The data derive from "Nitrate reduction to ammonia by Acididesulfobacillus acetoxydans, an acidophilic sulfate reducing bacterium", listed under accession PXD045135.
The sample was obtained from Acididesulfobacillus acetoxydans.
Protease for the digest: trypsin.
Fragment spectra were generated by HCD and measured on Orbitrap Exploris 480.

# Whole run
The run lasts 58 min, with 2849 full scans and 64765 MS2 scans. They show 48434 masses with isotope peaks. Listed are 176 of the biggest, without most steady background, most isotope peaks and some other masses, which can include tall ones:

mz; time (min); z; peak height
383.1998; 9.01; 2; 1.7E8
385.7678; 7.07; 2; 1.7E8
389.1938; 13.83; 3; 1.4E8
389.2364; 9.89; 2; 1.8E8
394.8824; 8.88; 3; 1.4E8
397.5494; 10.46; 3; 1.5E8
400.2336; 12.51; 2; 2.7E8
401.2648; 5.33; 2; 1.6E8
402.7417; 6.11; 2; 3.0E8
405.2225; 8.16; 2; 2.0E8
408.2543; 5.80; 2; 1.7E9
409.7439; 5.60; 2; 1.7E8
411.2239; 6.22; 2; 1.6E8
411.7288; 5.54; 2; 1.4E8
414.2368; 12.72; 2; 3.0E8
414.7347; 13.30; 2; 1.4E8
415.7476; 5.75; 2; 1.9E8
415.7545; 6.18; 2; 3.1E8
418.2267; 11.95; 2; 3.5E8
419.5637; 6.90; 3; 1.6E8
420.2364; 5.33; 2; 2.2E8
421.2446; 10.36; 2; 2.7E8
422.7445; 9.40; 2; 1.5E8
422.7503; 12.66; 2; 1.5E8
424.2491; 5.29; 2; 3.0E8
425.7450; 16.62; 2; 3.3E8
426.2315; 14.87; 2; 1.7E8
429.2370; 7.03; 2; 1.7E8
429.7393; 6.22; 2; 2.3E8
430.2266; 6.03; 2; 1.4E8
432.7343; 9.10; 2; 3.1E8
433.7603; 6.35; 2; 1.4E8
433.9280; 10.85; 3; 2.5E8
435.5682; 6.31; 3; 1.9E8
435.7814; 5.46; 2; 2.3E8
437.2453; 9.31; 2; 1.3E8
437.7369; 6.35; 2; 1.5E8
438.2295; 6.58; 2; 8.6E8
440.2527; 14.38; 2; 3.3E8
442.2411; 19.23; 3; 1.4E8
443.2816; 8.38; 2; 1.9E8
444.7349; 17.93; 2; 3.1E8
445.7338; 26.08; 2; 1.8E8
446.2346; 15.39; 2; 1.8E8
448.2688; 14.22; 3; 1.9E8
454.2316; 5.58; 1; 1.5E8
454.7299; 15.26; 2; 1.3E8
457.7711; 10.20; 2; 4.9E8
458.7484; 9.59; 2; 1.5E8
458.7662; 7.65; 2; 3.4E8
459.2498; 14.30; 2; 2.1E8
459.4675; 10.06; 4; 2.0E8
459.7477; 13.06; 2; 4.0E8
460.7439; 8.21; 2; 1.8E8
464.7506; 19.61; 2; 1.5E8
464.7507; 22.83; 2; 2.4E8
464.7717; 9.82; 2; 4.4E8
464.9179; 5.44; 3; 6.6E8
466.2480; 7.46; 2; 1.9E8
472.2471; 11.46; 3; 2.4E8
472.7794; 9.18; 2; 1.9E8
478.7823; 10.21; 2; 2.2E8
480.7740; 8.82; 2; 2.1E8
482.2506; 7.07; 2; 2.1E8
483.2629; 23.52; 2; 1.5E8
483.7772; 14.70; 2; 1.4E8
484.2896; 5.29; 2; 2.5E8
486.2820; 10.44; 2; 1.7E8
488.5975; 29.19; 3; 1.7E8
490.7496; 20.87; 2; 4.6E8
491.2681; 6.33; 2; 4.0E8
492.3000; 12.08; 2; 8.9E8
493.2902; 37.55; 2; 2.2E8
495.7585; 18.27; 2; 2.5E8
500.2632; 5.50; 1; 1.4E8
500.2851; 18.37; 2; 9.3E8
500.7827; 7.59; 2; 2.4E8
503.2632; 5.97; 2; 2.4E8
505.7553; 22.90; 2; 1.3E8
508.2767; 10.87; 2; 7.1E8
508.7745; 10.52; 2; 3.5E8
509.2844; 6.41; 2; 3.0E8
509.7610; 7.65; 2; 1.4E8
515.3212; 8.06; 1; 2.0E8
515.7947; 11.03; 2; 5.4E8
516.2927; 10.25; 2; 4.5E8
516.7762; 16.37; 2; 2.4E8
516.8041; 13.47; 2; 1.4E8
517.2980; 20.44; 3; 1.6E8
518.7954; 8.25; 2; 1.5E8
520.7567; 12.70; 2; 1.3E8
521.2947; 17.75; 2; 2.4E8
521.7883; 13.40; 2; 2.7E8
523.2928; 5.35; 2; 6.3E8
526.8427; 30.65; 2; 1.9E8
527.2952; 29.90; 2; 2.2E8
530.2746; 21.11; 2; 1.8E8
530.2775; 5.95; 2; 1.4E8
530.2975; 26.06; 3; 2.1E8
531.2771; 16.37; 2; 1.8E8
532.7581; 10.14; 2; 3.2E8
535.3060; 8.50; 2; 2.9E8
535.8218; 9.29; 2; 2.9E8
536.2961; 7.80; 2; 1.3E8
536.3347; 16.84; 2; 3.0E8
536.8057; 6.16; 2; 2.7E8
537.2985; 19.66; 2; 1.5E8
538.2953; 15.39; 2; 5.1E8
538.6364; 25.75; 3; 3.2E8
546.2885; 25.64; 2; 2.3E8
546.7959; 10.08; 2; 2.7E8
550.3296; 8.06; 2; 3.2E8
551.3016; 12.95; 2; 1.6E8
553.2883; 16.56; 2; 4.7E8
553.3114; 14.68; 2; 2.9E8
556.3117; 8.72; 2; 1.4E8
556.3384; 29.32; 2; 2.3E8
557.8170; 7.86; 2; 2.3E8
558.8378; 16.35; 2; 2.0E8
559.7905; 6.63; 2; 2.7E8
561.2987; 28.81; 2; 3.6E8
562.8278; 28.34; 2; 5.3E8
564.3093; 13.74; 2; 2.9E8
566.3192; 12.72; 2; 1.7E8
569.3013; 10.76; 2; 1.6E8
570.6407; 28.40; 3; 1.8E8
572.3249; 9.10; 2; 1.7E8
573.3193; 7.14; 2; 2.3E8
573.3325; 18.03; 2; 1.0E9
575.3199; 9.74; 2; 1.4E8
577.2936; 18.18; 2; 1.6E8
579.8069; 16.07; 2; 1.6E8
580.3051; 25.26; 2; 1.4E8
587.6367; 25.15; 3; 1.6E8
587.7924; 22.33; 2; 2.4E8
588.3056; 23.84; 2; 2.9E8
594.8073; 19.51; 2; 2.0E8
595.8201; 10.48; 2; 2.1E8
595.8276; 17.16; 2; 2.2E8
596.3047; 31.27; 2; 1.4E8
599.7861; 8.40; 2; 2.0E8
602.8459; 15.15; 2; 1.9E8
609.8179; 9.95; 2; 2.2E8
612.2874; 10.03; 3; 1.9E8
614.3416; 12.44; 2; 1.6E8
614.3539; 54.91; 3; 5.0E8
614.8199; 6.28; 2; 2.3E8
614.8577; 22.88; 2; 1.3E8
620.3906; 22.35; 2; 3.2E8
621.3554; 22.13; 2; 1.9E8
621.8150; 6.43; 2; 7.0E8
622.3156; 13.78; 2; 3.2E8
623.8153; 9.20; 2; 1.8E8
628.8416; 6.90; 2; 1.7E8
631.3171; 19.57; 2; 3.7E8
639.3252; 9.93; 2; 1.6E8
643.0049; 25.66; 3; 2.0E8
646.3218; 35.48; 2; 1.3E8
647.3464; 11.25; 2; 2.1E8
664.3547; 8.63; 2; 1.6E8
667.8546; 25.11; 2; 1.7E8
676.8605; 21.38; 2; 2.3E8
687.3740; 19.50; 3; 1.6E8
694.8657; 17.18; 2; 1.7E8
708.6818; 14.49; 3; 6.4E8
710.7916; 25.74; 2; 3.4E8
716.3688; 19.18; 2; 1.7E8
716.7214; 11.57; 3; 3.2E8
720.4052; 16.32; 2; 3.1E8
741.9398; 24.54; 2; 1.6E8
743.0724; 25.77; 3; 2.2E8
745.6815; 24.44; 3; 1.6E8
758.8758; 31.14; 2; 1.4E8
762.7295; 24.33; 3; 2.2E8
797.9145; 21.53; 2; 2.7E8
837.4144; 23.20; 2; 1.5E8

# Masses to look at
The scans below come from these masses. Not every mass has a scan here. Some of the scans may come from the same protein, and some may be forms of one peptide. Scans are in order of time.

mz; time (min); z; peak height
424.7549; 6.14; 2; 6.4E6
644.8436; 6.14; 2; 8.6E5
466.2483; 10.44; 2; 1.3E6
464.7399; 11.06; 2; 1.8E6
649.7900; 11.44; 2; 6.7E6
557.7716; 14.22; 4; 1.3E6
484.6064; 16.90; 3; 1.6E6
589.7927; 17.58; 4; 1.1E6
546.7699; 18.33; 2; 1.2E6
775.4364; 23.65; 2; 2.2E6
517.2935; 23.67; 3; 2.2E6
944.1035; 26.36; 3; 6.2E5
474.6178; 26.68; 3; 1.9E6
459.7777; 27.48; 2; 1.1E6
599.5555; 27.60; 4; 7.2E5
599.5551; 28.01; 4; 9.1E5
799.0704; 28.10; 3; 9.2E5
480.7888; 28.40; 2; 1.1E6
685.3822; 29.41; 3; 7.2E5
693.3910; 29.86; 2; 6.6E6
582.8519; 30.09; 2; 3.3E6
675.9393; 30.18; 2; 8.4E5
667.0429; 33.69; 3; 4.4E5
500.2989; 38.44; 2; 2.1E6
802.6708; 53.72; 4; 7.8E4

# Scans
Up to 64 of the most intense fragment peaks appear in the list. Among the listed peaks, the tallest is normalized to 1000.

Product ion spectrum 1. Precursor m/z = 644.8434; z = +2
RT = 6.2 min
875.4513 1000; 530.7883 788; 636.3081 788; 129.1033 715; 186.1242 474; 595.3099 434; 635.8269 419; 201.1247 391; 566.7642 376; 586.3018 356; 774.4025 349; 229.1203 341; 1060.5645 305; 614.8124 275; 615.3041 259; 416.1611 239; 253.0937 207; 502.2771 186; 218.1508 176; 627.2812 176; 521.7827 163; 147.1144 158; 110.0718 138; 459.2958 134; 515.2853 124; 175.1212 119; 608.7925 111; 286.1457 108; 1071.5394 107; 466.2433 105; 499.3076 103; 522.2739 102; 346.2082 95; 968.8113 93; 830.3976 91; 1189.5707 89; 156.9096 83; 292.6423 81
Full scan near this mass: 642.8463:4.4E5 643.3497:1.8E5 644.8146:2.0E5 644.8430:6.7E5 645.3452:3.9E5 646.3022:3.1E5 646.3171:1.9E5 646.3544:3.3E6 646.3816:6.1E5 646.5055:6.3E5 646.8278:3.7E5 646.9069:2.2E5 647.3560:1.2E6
Marked peaks: 875.4513: y9 | 530.7883: y11++ | 129.1033: y1-H2O | 186.1242: internal-GK | 595.3099: y12++ | 201.1247: a2 | 586.3018: y12-H2O++ | 774.4025: y8 | 229.1203: b2 | 1060.5645: y11 | 502.2771: y10++ | 218.1508: y2 | 521.7827: y11-H2O++ | 147.1144: y1 | 459.2958: y5 | 515.2853: b5 | 1071.5394: b11 | 522.2739: y11-NH3++ | 346.2082: y4 | 830.3976: b8
Rank 1: VEGKTEGELGAAK
Certainty: 0.99
Protein: Uncharacterized protein (DEACI_2922, A0A8S0W948)

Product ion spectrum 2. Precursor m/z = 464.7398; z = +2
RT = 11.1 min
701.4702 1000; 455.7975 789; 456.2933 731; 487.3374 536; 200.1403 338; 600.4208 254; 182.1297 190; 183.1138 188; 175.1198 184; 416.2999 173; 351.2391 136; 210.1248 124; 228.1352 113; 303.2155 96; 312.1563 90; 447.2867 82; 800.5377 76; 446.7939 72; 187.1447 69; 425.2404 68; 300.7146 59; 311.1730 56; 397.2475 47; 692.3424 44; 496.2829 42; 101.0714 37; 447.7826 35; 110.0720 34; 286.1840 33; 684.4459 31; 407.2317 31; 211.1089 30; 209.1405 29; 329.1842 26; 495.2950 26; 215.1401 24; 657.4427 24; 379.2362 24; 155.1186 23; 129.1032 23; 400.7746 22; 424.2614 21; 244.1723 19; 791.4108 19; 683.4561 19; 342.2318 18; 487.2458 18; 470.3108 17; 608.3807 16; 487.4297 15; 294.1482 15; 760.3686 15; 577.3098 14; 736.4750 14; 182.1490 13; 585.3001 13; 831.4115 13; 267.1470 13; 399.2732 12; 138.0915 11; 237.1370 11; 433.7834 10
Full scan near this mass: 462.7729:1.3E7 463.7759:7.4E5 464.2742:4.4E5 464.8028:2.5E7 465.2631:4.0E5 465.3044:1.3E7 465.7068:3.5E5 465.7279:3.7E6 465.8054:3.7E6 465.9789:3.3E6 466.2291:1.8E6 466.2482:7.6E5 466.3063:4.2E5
Marked peaks: 175.1198: y1 | 312.1563: b6++ | 692.3424: y6 | 110.0720: imm H | 209.1405: a2 | 791.4108: y7 | 577.3098: y5 | 237.1370: b2
Rank 1: HVDIASMR
Certainty: 0.90
Protein: Alanine-tRNA ligase (DEACI_2567, A0A8S0Y3H2)
Another precursor seems to contribute: QVTLAIKR (2+, m/z 464.80): 228.1352: b2 | 303.2155: y2 | 329.1842: b3 | 416.2999: y3 | 487.3374: y4 | 600.4208: y5 | 701.4702: y6 | 800.5377: y7

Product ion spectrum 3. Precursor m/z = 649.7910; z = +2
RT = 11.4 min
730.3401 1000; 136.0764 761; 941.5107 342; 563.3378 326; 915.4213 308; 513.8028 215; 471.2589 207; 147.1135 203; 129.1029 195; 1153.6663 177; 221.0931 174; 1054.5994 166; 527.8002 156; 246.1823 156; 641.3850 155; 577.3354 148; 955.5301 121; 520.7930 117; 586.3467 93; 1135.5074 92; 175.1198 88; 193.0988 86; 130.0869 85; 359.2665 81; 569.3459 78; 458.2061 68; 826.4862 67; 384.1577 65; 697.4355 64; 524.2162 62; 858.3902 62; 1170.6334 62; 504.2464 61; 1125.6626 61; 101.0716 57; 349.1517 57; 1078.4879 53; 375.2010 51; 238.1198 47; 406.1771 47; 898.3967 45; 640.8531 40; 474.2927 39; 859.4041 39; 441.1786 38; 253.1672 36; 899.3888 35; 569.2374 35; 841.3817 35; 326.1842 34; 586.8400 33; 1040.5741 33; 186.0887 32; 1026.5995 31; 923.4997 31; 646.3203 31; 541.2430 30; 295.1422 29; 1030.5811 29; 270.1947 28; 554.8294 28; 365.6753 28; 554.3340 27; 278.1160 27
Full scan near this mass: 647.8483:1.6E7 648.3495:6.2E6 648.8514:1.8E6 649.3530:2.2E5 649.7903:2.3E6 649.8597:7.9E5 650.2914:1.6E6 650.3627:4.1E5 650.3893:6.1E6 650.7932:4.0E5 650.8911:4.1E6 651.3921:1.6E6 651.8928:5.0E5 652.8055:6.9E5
Marked peaks: 730.3401: y6 | 136.0764: imm Y | 915.4213: y8 | 221.0931: b2 | 1135.5074: y10 | 175.1198: y1 | 193.0988: a2 | 384.1577: b3 | 504.2464: y4 | 101.0716: imm Q | 349.1517: internal-YGQ | 1078.4879: y9 | 375.2010: y3 | 406.1771: internal-GYGQ | 898.3967: y8-NH3 | 441.1786: b4 | 569.2374: b5 | 186.0887: internal-GQ | 541.2430: a5 | 365.6753: y6++ | 278.1160: internal-GYG
Rank 1: YGYGQPEEAER
Certainty: 0.99
Protein: 5'-nucleotidase (DEACI_2595, A0A8S0XY23)
Another precursor seems to contribute: IREGLKEDIVK (2+, m/z 650.39): 147.1135: y1 | 246.1823: y2 | 270.1947: b2 | 359.2665: y3 | 474.2927: y4 | 569.3459: b5 | 697.4355: b6 | 826.4862: b7 | 941.5107: b8 | 1030.5811: y9 | 1054.5994: b9 | 1153.6663: b10

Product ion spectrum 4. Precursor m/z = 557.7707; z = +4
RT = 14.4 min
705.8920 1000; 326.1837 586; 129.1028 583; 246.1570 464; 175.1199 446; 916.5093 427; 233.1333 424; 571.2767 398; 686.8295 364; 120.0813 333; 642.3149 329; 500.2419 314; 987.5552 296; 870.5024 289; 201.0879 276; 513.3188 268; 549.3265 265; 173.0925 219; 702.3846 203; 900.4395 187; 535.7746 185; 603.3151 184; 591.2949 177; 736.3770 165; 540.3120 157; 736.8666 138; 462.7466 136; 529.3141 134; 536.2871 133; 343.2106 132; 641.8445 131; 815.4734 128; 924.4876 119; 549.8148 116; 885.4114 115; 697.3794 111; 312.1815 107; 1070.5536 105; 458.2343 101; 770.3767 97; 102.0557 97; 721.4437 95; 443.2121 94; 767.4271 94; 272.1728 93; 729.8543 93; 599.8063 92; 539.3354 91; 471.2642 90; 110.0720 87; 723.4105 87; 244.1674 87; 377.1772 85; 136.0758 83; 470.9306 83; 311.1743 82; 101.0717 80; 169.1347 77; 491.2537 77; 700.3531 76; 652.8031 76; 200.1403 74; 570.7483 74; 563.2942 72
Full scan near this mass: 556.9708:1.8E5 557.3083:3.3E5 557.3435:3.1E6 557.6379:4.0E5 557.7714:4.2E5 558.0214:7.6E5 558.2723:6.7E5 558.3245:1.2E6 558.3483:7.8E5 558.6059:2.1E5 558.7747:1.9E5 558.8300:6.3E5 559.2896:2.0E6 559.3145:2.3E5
Marked peaks: 175.1199: y1 | 571.2767: y5 | 120.0813: imm F | 642.3149: y6 | 500.2419: y4 | 462.7466: b8++ | 536.2871: b9++ | 924.4876: b8 | 885.4114: y8 | 312.1815: y2 | 770.3767: y7 | 102.0557: imm E | 443.2121: y3 | 729.8543: b13++ | 110.0720: imm H | 377.1772: y7-NH3++ | 101.0717: imm Q | 652.8031: y12++ | 570.7483: y11-NH3++
Rank 1: VKHETSLEFNSADQAAGMHR
Certainty: 0.99
Protein: Uncharacterized protein (DEACI_2922, A0A8S0W948)
Another precursor seems to contribute: KATLVEIDAR (2+, m/z 558.32): 200.1403: b2 | 246.1570: y2 | 603.3151: y5 | 702.3846: y6 | 815.4734: y7 | 870.5024: b8 | 987.5552: y9

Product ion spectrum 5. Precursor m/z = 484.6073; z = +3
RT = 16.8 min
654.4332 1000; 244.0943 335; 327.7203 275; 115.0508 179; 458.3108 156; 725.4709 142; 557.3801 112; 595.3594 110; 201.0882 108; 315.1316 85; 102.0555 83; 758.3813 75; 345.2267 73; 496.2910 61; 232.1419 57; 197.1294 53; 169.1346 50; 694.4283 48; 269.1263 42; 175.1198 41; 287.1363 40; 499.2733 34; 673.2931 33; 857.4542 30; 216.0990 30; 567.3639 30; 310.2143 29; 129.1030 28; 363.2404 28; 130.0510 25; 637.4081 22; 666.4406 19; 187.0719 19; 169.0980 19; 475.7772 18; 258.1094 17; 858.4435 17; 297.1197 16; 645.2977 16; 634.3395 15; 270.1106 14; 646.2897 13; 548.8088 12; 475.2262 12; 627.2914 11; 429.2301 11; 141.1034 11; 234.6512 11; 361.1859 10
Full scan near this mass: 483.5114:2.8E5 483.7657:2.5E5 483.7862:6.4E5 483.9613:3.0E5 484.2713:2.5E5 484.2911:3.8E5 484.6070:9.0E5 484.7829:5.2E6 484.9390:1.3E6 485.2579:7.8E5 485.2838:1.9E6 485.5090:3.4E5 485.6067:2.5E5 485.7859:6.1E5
Marked peaks: none made
Rank 1: no confident match
A peptide near this m/z would explain some peaks: GGEAPVILGR (2+, m/z 484.78): 115.0508: b2 | 175.1198: y1 | 232.1419: y2 | 244.0943: b3 | 315.1316: b4 | 345.2267: y3 | 458.3108: y4 | 557.3801: y5 | 654.4332: y6 | 725.4709: y7

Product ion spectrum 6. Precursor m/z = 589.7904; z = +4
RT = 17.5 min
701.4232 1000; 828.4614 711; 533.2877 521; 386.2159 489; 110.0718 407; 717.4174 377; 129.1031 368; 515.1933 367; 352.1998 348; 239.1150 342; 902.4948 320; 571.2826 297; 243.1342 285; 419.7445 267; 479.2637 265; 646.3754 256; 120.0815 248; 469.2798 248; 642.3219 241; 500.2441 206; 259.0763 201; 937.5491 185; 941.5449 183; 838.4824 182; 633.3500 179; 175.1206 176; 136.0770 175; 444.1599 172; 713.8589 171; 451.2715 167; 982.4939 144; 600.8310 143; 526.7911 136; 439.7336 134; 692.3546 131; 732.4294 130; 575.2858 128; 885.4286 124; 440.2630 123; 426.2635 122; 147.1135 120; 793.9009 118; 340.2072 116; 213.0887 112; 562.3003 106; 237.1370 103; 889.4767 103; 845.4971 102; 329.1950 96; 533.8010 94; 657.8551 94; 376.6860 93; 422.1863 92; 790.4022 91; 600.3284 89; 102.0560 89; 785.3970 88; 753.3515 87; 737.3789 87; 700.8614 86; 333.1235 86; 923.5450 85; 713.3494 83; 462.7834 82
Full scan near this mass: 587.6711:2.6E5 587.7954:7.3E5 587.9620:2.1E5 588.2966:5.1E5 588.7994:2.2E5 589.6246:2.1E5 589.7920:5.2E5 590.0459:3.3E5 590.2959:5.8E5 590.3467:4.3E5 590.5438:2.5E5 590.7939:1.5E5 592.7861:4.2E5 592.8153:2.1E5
Compared with scan 4, this peptide measures about 128.08 Da heavier. The peaks in common include scan 4's y1, y4, y5 and y6. Shifted by that mass, divided by the ion's charge: that scan's b8++ to 526.7911 (b9++ here), b9++ to 600.3284 (b10++ here), b13++ to 793.9009 (b14++ here).
Marked peaks: 110.0718: imm H | 571.2826: y5 | 120.0815: imm F | 642.3219: y6 | 500.2441: y4 | 175.1206: y1 | 526.7911: b9++ | 692.3546: b12-NH3++ | 793.9009: b14++ | 600.3284: b10++ | 102.0560: imm E | 785.3970: b14-NH3++ | 753.3515: y7-NH3 | 700.8614: b12++ | 923.5450: b8
Rank 1: KVKHETSLEFNSADQAAGMHR
Certainty: 0.90
Protein: Uncharacterized protein (DEACI_2922, A0A8S0W948)
Another precursor seems to contribute: IEVHPLSIGSK (2+, m/z 590.34): 147.1135: y1 | 243.1342: b2 | 479.2637: b4 | 701.4232: y7 | 838.4824: y8 | 937.5491: y9

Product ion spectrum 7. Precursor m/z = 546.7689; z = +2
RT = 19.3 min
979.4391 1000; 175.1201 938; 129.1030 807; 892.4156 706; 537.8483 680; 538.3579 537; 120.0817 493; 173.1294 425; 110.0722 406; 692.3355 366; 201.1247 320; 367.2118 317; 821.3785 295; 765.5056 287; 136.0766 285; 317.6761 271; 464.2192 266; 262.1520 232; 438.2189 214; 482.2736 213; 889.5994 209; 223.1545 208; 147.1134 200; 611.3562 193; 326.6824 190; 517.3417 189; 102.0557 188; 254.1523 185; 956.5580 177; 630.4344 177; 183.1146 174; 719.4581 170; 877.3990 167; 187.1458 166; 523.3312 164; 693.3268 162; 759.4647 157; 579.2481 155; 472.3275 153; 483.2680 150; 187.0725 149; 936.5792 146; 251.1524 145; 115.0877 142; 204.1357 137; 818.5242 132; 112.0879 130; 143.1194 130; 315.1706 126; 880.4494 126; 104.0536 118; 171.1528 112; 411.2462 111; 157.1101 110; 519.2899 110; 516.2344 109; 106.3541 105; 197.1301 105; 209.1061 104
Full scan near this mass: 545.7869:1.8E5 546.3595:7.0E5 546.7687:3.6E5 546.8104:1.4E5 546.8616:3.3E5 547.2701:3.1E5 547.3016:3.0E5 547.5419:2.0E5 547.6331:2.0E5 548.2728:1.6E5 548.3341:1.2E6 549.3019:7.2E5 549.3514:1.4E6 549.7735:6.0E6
Marked peaks: 979.4391: y9 | 129.1030: y1-H2O | 892.4156: y8 | 173.1294: a2 | 692.3355: y6 | 201.1247: b2 | 821.3785: y7 | 464.2192: y4 | 147.1134: y1 | 102.0557: imm E | 254.1523: b3-H2O | 183.1146: b2-H2O | 579.2481: y5 | 204.1357: y2 | 315.1706: y3-H2O | 104.0536: imm M
Rank 1: ISAELDMEGK
Certainty: 0.99
Protein: Uncharacterized protein (DEACI_2922, A0A8S0W948)

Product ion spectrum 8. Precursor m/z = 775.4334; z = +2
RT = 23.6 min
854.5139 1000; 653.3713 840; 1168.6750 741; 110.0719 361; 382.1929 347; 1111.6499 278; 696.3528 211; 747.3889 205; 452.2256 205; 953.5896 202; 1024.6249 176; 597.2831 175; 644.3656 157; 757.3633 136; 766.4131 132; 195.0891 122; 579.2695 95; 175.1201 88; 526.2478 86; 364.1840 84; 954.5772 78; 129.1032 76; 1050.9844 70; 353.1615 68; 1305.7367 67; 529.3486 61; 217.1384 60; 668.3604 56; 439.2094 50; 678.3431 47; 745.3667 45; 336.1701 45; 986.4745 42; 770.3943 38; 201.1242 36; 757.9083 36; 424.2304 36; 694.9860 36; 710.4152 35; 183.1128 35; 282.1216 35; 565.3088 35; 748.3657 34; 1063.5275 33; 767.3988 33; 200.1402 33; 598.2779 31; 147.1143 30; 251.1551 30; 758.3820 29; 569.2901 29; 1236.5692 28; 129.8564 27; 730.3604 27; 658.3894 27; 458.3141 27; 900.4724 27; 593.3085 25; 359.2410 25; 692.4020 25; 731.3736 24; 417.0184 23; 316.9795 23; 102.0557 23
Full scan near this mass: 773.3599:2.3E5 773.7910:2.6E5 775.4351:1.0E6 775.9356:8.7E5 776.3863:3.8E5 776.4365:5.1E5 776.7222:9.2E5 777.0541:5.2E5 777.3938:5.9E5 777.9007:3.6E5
Marked peaks: 854.5139: y8 | 653.3713: y13++ | 1168.6750: y12 | 110.0719: imm H | 382.1929: b3 | 1111.6499: y11 | 696.3528: b7 | 953.5896: y9 | 1024.6249: y10 | 597.2831: b6 | 644.3656: y13-H2O++ | 195.0891: internal-HG | 579.2695: b6-H2O | 175.1201: y1 | 526.2478: b5 | 364.1840: b3-H2O | 353.1615: internal-HGSA | 1305.7367: y13 | 529.3486: y5 | 217.1384: a2 | 668.3604: a7 | 439.2094: b4 | 678.3431: b7-H2O | 282.1216: internal-HGS | 569.2901: a6 | 658.3894: y6 | 458.3141: y4 | 359.2410: y3 | 102.0557: imm E
Rank 1: MLHGSAVPVEAVLAR
Certainty: 0.99
Protein: Alanine-tRNA ligase (DEACI_2567, A0A8S0Y3H2)

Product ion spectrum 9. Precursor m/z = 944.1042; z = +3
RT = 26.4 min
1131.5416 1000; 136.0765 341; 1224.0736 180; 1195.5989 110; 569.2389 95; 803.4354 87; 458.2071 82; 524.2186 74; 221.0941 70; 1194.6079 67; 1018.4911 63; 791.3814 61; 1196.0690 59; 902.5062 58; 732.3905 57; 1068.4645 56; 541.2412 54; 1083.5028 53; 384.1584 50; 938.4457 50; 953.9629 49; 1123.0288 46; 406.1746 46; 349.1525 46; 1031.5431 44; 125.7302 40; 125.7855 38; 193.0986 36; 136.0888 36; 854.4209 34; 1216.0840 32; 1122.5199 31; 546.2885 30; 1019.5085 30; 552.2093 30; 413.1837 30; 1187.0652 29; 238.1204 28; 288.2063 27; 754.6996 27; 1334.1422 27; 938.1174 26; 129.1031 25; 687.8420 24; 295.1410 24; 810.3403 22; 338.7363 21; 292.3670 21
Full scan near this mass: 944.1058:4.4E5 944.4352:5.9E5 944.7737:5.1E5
Compared with scan 3, this peptide measures about 1531.72 Da heavier. Shared peaks include scan 3's b2, b3 and b5. Shifted by that mass, divided by the ion's charge: that scan's y6++ to 1131.5416 (y20++ here).
Marked peaks: 1131.5416: y20++ | 136.0765: imm Y | 1224.0736: y22++ | 569.2389: b5 | 803.4354: y7 | 221.0941: b2 | 1194.6079: y10 | 1018.4911: y18++ | 902.5062: y8 | 732.3905: y6 | 541.2412: a5 | 384.1584: b3 | 938.4457: parent-NH3+++ | 953.9629: y17++ | 1123.0288: y20-NH3++ | 406.1746: internal-GYGQ | 349.1525: internal-YGQ | 1031.5431: y9 | 193.0986: a2 | 1122.5199: y20-H2O++ | 546.2885: y4 | 552.2093: b5-NH3 | 1187.0652: y21-NH3++ | 288.2063: y2 | 1334.1422: y24++ | 938.1174: parent-H2O+++ | 810.3403: b15-NH3++
Rank 1: YGYGQPEEAERSGPDYEVASVEELR
Certainty: 0.99
Protein: 5'-nucleotidase (DEACI_2595, A0A8S0XY23)

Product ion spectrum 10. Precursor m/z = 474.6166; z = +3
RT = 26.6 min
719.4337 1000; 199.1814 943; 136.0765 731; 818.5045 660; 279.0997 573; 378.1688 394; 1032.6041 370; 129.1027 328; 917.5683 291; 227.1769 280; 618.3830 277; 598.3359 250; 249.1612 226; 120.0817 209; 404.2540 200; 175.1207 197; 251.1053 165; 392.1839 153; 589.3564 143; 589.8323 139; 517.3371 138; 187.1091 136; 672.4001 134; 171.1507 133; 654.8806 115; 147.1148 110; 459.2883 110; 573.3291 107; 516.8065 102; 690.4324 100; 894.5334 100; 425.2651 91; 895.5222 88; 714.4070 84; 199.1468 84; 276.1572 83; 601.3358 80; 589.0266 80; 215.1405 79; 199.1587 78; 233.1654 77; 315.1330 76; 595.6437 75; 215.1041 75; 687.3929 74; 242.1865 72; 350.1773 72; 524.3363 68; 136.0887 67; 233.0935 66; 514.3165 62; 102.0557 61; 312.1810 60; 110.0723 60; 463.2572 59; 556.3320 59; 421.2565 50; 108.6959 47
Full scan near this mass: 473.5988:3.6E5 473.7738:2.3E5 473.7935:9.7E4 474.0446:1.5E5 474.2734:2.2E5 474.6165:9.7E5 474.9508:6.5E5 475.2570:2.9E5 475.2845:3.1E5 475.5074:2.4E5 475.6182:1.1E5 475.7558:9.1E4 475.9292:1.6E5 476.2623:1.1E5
Marked peaks: 719.4337: y6 | 199.1814: a2 | 136.0765: imm Y | 818.5045: y7 | 279.0997: internal-YD | 378.1688: internal-YDV | 1032.6041: y9 | 129.1027: y1-H2O | 917.5683: y8 | 227.1769: b2 | 618.3830: y5 | 598.3359: y10++ | 404.2540: y3 | 251.1053: internal-YD-CO | 392.1839: internal-LYD | 589.8323: y10-NH3++ | 517.3371: y4 | 187.1091: internal-DV-CO | 171.1507: internal-VV-CO | 654.8806: y11++ | 147.1148: y1 | 459.2883: y8++ | 516.8065: y9++ | 199.1468: internal-VV | 276.1572: y2 | 215.1405: internal-TL | 215.1041: internal-DV | 242.1865: internal-LK | 102.0557: imm E
Rank 1: LLYDVVTTLKEK
Certainty: 0.99
Protein: Uncharacterized protein (DEACI_2922, A0A8S0W948)

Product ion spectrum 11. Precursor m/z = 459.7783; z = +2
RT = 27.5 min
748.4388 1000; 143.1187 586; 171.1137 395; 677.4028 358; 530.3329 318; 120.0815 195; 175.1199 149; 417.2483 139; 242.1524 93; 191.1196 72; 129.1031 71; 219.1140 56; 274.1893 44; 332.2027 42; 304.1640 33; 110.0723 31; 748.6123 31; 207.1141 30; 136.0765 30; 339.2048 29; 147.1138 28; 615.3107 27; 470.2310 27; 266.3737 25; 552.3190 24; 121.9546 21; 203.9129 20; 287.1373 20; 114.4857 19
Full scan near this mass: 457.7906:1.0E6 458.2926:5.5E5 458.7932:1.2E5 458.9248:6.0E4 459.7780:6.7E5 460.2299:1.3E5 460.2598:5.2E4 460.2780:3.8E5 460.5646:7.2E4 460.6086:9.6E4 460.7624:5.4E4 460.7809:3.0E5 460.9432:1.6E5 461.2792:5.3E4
Marked peaks: 748.4388: y6 | 143.1187: a2 | 171.1137: b2 | 677.4028: y5 | 530.3329: y4 | 120.0815: imm F | 175.1199: y1 | 417.2483: y3 | 242.1524: b3 | 191.1196: internal-AF-CO | 219.1140: internal-AF | 304.1640: y2 | 339.2048: y5++ | 287.1373: y2-NH3
Rank 1: AVAFLLER
Certainty: 0.99
Protein: Alanine-tRNA ligase (DEACI_2567, A0A8S0Y3H2)

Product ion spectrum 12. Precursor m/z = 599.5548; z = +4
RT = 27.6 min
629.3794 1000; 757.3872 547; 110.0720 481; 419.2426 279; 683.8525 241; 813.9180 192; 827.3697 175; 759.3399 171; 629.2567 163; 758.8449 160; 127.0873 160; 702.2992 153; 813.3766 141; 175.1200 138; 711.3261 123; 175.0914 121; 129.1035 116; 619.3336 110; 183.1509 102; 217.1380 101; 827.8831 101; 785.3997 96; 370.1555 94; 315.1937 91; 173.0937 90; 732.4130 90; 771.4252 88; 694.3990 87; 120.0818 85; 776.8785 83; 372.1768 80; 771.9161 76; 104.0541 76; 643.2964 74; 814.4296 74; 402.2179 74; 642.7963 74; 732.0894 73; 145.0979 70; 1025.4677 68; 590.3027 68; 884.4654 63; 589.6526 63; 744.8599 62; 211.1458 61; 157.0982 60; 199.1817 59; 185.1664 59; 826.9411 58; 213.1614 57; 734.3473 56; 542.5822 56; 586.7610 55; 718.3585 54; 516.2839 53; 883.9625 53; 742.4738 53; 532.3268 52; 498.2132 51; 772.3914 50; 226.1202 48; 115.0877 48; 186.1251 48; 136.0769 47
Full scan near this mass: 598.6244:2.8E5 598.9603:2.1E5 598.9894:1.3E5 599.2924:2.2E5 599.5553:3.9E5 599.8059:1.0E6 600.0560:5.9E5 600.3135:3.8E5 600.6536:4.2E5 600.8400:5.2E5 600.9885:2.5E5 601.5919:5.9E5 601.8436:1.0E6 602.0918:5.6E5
Marked peaks: 629.3794: y5 | 110.0720: imm H | 419.2426: y3 | 827.3697: b15++ | 759.3399: b14++ 13C | 629.2567: b6 | 758.8449: b14++ | 702.2992: b13++ | 175.1200: y1 | 183.1509: internal-IP-CO | 370.1555: b3 | 315.1937: y5++ | 771.4252: y13++ | 120.0818: imm F | 104.0541: imm M | 402.2179: y3-NH3 | 589.6526: y15+++ | 211.1458: internal-IP | 826.9411: y14-NH3++ | 532.3268: y4 | 498.2132: b5 | 226.1202: internal-PQ
Rank 1: TMHAGMPQGPEHELHIPLPFR
Certainty: 0.99
Protein: Uncharacterized protein (DEACI_2922, A0A8S0W948)

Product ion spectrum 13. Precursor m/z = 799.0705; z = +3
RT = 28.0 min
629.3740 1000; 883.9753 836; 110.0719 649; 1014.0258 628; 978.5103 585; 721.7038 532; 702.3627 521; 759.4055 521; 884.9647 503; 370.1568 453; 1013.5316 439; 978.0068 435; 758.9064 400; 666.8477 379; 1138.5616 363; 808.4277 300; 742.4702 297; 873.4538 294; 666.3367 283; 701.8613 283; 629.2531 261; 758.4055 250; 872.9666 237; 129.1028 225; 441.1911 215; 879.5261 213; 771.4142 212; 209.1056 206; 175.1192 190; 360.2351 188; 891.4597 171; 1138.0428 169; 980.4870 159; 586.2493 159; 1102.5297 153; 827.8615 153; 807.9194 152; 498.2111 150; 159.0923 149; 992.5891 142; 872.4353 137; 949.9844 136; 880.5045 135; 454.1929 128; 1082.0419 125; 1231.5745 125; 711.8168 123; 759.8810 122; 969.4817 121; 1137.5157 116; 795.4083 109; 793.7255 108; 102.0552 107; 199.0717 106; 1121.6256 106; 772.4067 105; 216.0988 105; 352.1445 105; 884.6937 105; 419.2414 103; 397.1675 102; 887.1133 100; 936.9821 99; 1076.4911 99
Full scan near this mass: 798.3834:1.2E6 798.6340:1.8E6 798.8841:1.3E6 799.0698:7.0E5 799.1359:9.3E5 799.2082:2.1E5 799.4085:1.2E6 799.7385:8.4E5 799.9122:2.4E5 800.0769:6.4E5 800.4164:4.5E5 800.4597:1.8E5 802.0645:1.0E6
The same neutral mass as scan 12, at another charge and at about the same time. The peaks in common include that scan's b3, b5, b6, y1, y3, y5 and y13++.
Marked peaks: 629.3740: y5 | 883.9753: y15++ | 110.0719: imm H | 1014.0258: y18++ 13C | 978.5103: y17++ 13C | 721.7038: y19+++ | 370.1568: b3 | 1013.5316: y18++ | 978.0068: y17++ | 1138.5616: y20-H2O++ | 742.4702: y6 | 629.2531: b6 | 441.1911: b4 | 879.5261: y7 | 771.4142: y13++ | 209.1056: internal-HA | 175.1192: y1 | 1102.5297: b20-NH3++ | 498.2111: b5 | 992.5891: y8 | 1082.0419: y19++ | 969.4817: y17-NH3++ | 102.0552: imm E | 1121.6256: y9 | 352.1445: b3-H2O | 419.2414: y3 | 397.1675: internal-MHAG
Rank 1: TMHAGMPQGPEHELHIPLPFR
Certainty: 0.99
Protein: Uncharacterized protein (DEACI_2922, A0A8S0W948)

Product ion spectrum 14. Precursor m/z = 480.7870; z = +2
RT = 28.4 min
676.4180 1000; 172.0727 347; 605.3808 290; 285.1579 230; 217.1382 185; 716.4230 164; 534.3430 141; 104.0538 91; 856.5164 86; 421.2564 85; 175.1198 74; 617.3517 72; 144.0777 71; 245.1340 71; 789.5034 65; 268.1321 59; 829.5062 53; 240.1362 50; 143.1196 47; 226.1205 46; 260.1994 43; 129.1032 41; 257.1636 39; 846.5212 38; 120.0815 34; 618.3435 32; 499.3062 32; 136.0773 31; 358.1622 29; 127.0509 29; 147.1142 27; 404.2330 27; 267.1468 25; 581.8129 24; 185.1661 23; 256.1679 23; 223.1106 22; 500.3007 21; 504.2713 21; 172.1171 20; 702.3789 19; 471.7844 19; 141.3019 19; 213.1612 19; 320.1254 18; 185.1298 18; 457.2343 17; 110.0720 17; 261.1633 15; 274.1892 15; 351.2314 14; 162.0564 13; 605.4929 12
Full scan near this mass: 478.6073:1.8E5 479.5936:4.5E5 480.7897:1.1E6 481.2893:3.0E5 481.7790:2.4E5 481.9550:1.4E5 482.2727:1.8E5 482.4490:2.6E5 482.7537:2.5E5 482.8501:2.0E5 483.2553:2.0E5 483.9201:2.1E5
Marked peaks: 676.4180: y6 | 172.0727: b2 | 605.3808: y5 | 285.1579: b3 | 534.3430: y4 | 421.2564: y3 | 175.1198: y1 | 144.0777: a2 | 789.5034: y7 | 268.1321: b3-NH3 | 257.1636: a3 | 846.5212: y8 | 120.0815: imm F | 404.2330: y3-NH3 | 267.1468: b3-H2O | 256.1679: internal-IAA | 471.7844: parent-H2O++ | 185.1298: internal-IA | 261.1633: internal-IF | 274.1892: y2
Rank 1: NGIAAIFVR
Certainty: 0.99
Protein: 5'-nucleotidase (DEACI_2595, A0A8S0XY23)
Another precursor seems to contribute: MLVLEDLK (2+, m/z 480.78): 147.1142: y1 | 245.1340: b2 | 260.1994: y2 | 504.2713: y4 | 617.3517: y5 | 716.4230: y6 | 829.5062: y7

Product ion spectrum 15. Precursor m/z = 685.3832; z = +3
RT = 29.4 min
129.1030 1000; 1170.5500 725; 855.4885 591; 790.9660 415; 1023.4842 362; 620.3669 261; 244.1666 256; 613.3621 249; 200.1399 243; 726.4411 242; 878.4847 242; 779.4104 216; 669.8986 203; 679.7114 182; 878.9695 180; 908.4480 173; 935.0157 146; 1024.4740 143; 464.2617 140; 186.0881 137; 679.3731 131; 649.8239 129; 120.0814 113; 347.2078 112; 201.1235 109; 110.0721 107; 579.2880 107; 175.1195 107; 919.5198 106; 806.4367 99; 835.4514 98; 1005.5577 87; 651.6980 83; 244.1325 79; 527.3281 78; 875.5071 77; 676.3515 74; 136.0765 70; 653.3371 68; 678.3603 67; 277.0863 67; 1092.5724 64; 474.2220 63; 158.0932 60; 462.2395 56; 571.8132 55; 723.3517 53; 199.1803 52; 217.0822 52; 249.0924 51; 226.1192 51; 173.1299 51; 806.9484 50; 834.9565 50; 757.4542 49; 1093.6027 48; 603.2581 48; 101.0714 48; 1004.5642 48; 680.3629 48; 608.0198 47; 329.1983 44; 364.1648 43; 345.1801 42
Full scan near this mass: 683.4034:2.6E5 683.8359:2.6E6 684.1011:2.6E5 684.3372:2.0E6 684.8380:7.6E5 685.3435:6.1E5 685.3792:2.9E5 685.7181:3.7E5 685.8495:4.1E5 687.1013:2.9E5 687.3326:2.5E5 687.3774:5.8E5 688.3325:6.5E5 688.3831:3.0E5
Marked peaks: 855.4885: y16++ | 790.9660: y15++ | 620.3669: y12++ | 726.4411: y14++ | 669.8986: y13++ | 679.7114: parent-NH3+++ | 679.3731: parent-H2O+++ | 175.1195: y1 | 919.5198: y17++ | 651.6980: y18+++ | 527.3281: y10++ | 474.2220: b4 | 158.0932: y1-NH3 | 217.0822: b2 | 603.2581: b5 | 345.1801: b3
Rank 1: TDKEELVGEALRGLPLSAR
Certainty: 0.90
Protein: 5'-nucleotidase (DEACI_2595, A0A8S0XY23)

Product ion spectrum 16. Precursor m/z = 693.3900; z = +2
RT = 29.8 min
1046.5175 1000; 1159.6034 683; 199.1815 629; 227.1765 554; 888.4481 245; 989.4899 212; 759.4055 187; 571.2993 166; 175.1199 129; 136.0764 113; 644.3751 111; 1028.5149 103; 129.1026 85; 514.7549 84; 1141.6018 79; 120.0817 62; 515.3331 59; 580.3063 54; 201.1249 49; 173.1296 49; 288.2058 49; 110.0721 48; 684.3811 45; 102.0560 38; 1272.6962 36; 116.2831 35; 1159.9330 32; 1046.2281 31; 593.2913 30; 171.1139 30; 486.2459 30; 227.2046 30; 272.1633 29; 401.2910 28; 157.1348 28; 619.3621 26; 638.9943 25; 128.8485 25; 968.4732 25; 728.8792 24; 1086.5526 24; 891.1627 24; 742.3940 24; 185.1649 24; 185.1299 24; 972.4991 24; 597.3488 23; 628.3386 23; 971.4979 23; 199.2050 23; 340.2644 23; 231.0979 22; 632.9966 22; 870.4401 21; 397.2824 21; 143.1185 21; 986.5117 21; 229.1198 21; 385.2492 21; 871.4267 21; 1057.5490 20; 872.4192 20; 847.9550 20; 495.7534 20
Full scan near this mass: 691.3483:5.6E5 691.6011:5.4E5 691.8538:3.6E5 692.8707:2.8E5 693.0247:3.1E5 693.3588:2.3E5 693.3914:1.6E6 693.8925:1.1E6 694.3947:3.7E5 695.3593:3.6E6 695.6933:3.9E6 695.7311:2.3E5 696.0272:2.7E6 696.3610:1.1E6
Marked peaks: 1046.5175: y9 | 1159.6034: y10 | 199.1815: a2 | 227.1765: b2 | 888.4481: y7 | 989.4899: y8 | 759.4055: y6 | 571.2993: y10-H2O++ | 175.1199: y1 | 644.3751: y5 | 1028.5149: y9-H2O | 514.7549: y9-H2O++ | 1141.6018: y10-H2O | 515.3331: y4 | 580.3063: y10++ | 288.2058: y2 | 684.3811: parent-H2O++ | 102.0560: imm E | 1272.6962: y11 | 171.1139: internal-LG | 486.2459: y8-H2O++ | 272.1633: internal-LGT | 401.2910: y3 | 968.4732: b9-NH3 | 742.3940: b7 | 972.4991: y8-H2O 13C | 628.3386: y11-NH3++ | 971.4979: y8-H2O | 340.2644: b3 | 231.0979: internal-TE | 870.4401: y7-H2O | 397.2824: b4 | 143.1185: internal-LG-CO | 385.2492: internal-LLGT | 871.4267: y7-NH3
Rank 1: LLLGTEDENLLR
Certainty: 0.99
Protein: 5'-nucleotidase (DEACI_2595, A0A8S0XY23)

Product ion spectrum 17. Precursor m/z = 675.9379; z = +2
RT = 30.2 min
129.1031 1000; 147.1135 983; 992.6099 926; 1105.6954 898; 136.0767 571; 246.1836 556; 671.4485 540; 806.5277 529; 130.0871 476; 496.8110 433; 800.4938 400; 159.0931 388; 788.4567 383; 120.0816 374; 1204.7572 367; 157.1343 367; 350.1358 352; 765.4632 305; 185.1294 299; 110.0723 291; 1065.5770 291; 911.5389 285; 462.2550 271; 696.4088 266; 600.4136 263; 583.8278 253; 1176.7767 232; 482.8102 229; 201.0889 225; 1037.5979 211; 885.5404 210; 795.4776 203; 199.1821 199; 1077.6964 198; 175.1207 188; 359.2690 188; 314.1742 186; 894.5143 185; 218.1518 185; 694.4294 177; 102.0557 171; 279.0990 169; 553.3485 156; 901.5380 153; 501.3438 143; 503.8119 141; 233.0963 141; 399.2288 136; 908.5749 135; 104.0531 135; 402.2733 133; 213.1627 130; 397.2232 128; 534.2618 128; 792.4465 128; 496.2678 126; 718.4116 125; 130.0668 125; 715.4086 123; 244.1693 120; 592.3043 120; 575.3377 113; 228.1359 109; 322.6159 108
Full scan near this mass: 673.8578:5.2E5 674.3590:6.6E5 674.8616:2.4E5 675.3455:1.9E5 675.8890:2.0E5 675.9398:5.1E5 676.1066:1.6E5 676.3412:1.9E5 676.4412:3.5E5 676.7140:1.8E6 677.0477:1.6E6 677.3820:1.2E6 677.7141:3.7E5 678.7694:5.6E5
Marked peaks: 129.1031: y1-H2O | 147.1135: y1 | 992.6099: b8 | 1105.6954: b9 | 246.1836: y2 | 806.5277: b7 | 130.0871: y1-NH3 | 496.8110: b8++ | 159.0931: imm W | 1204.7572: b10 | 199.1821: a2 | 1077.6964: a9 | 359.2690: y3 | 553.3485: b9++ | 397.2232: internal-PLW
Rank 1: ILNRVPLWLVK
Certainty: 0.90
Protein: Alanine-tRNA ligase (DEACI_2567, A0A8S0Y3H2)
Another precursor seems to contribute: KPLLGNAAEGNYEAVVALAK (3+, m/z 676.71): 218.1518: y2 | 402.2733: y4 | 501.3438: y5 | 600.4136: y6 | 671.4485: y7 | 694.4294: b7 | 765.4632: b8 | 800.4938: y8 | 894.5143: b9 | 1065.5770: b11

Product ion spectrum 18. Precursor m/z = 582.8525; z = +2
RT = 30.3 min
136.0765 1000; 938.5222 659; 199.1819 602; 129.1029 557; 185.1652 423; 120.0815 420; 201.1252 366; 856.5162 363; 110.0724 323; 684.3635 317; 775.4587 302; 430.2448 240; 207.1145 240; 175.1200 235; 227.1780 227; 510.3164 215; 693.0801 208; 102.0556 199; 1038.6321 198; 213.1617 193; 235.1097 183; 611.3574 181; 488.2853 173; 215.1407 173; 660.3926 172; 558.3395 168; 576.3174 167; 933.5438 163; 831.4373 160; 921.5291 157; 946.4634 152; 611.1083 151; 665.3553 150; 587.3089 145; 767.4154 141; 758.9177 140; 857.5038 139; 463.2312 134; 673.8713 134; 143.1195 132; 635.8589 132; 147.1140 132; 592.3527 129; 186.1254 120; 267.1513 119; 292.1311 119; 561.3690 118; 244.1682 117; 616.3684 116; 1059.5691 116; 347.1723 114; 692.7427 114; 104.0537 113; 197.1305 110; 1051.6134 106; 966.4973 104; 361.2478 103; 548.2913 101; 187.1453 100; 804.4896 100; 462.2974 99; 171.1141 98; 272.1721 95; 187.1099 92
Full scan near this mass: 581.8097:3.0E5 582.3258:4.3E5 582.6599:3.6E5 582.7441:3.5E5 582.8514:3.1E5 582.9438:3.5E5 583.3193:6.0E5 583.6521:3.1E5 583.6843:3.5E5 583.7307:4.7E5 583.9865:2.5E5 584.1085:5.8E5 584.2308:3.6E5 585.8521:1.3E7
Compared with scan 10, this peptide measures about 257.14 Da lighter. The peaks in common include scan 10's b2 and y1. Moved by the same mass: scan 10's y5 to 361.2478 (y3 here), y6 to 462.2974 (y4 here), y7 to 561.3690 (y5 here), y9 to 775.4587 (y7 here).
Marked peaks: 136.0765: imm Y | 938.5222: y8 | 199.1819: a2 | 129.1029: y1-H2O | 775.4587: y7 | 227.1780: b2 | 147.1140: y1 | 561.3690: y5 | 1051.6134: y9 | 361.2478: y3 | 462.2974: y4
Rank 1: LLYDVVTTLK
Certainty: 0.99
Protein: Uncharacterized protein (DEACI_2922, A0A8S0W948)
Another precursor seems to contribute: AYGLVGKIDFPGAHFR (3+, m/z 583.32): 175.1200: y1 | 235.1097: b2 | 292.1311: b3 | 587.3089: y5 | 684.3635: y6 | 831.4373: y7 | 946.4634: y8

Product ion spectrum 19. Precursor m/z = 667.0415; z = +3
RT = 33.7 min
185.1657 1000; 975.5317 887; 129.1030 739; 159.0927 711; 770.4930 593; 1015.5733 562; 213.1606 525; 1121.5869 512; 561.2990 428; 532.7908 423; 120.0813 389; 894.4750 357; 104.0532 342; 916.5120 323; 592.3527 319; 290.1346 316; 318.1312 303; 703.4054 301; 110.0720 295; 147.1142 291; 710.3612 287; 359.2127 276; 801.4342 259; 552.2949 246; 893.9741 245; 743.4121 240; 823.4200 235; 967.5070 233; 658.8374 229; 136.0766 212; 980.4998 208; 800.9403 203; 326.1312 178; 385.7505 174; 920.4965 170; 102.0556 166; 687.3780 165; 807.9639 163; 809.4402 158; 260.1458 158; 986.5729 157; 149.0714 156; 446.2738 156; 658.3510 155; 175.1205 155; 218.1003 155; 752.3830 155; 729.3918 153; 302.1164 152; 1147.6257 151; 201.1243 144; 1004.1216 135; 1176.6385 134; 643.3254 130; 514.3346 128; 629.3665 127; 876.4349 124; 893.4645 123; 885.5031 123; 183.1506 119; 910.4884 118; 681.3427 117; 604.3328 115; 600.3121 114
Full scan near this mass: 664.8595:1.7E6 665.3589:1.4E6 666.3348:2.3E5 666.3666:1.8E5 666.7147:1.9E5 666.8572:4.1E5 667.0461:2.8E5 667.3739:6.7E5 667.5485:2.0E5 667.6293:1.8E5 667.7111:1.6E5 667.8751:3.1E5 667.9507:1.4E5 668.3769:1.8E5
Marked peaks: 185.1657: a2 | 159.0927: imm W | 770.4930: y7 | 213.1606: b2 | 894.4750: y16++ 13C | 893.9741: y16++ | 743.4121: y14++ | 800.9403: y15++ | 385.7505: y7++ | 986.5729: y9 | 446.2738: y4 | 175.1205: y1 | 629.3665: y12++
Rank 1: VLWDLDGTLTDPKVGITR
Certainty: 0.99
Protein: 5'-nucleotidase (DEACI_2595, A0A8S0XY23)
Another precursor seems to contribute: MGHIELAAPVSHIWYFK (3+, m/z 667.01): 147.1142: y1 | 326.1312: b3 | 643.3254: y4 | 681.3427: b6 | 752.3830: b7 | 823.4200: b8 | 980.4998: y7

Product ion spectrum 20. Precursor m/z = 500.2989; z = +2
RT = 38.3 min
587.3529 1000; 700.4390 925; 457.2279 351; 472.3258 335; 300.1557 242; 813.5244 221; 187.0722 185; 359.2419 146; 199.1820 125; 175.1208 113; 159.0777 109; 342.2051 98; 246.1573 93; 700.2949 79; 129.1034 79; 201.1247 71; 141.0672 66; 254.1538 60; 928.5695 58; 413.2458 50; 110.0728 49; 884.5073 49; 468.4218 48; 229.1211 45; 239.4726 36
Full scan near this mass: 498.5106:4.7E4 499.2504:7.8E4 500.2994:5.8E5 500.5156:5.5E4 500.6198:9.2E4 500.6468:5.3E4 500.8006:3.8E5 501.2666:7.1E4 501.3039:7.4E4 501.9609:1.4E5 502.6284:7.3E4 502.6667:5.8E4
Marked peaks: 587.3529: y5 | 700.4390: y6 | 457.2279: internal-DILD | 472.3258: y4 | 300.1557: b3 | 813.5244: y7 | 187.0722: b2 | 359.2419: y3 | 175.1208: y1 | 159.0777: a2 | 342.2051: internal-DIL | 246.1573: y2 | 201.1247: internal-DI-CO | 413.2458: b4 | 229.1211: internal-DI
Rank 1: ADILDLLAR
Certainty: 0.99
Protein: Alanine-tRNA ligase (DEACI_2567, A0A8S0Y3H2)

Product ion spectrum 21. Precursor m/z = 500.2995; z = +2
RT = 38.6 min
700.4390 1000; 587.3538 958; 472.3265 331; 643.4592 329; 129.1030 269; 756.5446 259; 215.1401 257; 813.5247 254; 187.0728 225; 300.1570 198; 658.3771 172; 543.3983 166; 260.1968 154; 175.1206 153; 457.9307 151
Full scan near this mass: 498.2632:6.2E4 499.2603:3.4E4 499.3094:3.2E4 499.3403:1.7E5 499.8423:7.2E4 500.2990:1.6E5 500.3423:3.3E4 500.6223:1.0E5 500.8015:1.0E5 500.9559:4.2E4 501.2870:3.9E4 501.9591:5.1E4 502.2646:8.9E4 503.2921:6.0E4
Same precursor as scan 20 and at about the same time. Recurring here: that scan's b2, b3, y1, y4, y5, y6 and y7.
Marked peaks: 700.4390: y6 | 587.3538: y5 | 472.3265: y4 | 813.5247: y7 | 187.0728: b2 | 300.1570: b3 | 175.1206: y1
Rank 1: ADILDLLAR
Certainty: 0.99
Protein: Alanine-tRNA ligase (DEACI_2567, A0A8S0Y3H2)

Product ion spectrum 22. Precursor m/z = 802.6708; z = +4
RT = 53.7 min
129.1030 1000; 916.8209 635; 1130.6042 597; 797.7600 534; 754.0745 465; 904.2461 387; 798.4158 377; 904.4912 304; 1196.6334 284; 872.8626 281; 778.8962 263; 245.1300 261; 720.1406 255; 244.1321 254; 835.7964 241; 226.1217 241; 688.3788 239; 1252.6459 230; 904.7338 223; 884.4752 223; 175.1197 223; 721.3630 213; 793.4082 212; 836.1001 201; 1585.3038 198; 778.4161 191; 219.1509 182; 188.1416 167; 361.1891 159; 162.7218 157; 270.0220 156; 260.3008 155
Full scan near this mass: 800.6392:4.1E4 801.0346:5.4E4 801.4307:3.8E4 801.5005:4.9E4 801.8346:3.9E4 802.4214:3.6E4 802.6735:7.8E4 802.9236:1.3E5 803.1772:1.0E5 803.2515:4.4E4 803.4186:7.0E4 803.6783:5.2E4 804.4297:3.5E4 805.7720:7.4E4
Marked peaks: none made
Rank 1: none found

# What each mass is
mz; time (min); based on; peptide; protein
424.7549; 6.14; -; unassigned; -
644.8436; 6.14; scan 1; VEGKTEGELGAAK; Uncharacterized protein (A0A8S0W948)
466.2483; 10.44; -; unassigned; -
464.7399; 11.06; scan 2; HVDIASMR; Alanine-tRNA ligase (A0A8S0Y3H2)
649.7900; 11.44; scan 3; YGYGQPEEAER; 5'-nucleotidase (A0A8S0XY23)
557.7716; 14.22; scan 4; VKHETSLEFNSADQAAGMHR; Uncharacterized protein (A0A8S0W948)
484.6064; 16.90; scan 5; unassigned; -
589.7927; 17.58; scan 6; KVKHETSLEFNSADQAAGMHR; Uncharacterized protein (A0A8S0W948)
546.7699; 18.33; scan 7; ISAELDMEGK; Uncharacterized protein (A0A8S0W948)
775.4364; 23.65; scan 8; MLHGSAVPVEAVLAR; Alanine-tRNA ligase (A0A8S0Y3H2)
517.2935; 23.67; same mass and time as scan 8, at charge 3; MLHGSAVPVEAVLAR; Alanine-tRNA ligase (A0A8S0Y3H2)
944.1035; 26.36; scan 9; YGYGQPEEAERSGPDYEVASVEELR; 5'-nucleotidase (A0A8S0XY23)
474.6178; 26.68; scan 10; LLYDVVTTLKEK; Uncharacterized protein (A0A8S0W948)
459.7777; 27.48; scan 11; AVAFLLER; Alanine-tRNA ligase (A0A8S0Y3H2)
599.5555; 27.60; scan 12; TMHAGMPQGPEHELHIPLPFR; Uncharacterized protein (A0A8S0W948)
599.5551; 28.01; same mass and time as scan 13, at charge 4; TMHAGMPQGPEHELHIPLPFR; Uncharacterized protein (A0A8S0W948)
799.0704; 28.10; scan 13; TMHAGMPQGPEHELHIPLPFR; Uncharacterized protein (A0A8S0W948)
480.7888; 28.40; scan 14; NGIAAIFVR; 5'-nucleotidase (A0A8S0XY23)
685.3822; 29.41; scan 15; TDKEELVGEALRGLPLSAR; 5'-nucleotidase (A0A8S0XY23)
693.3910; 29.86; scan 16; LLLGTEDENLLR; 5'-nucleotidase (A0A8S0XY23)
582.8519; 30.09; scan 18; LLYDVVTTLK; Uncharacterized protein (A0A8S0W948)
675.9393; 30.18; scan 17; ILNRVPLWLVK; Alanine-tRNA ligase (A0A8S0Y3H2)
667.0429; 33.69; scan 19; VLWDLDGTLTDPKVGITR; 5'-nucleotidase (A0A8S0XY23)
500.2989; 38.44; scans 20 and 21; ADILDLLAR; Alanine-tRNA ligase (A0A8S0Y3H2)
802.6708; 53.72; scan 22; unassigned; -

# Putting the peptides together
- Scans 1, 4, 6, 7, 10, 12, 13 and 18: 7 peptides of Uncharacterized protein (DEACI_2922, A0A8S0W948). These scans cover residues 6-17, 55-85, 151-171 and 200-212 of its 224 residues.
- Scans 2, 8, 11, 17, 20 and 21: 5 peptides of Alanine-tRNA ligase (DEACI_2567, A0A8S0Y3H2). These scans cover residues 163-170, 423-437, 445-453, 537-544 and 760-770 of its 859 residues.
- Scans 3, 9, 14, 15, 16 and 19: 6 peptides of 5'-nucleotidase (DEACI_2595, A0A8S0XY23). These scans cover residues 6-23, 56-67, 142-160 and 179-212 of its 216 residues.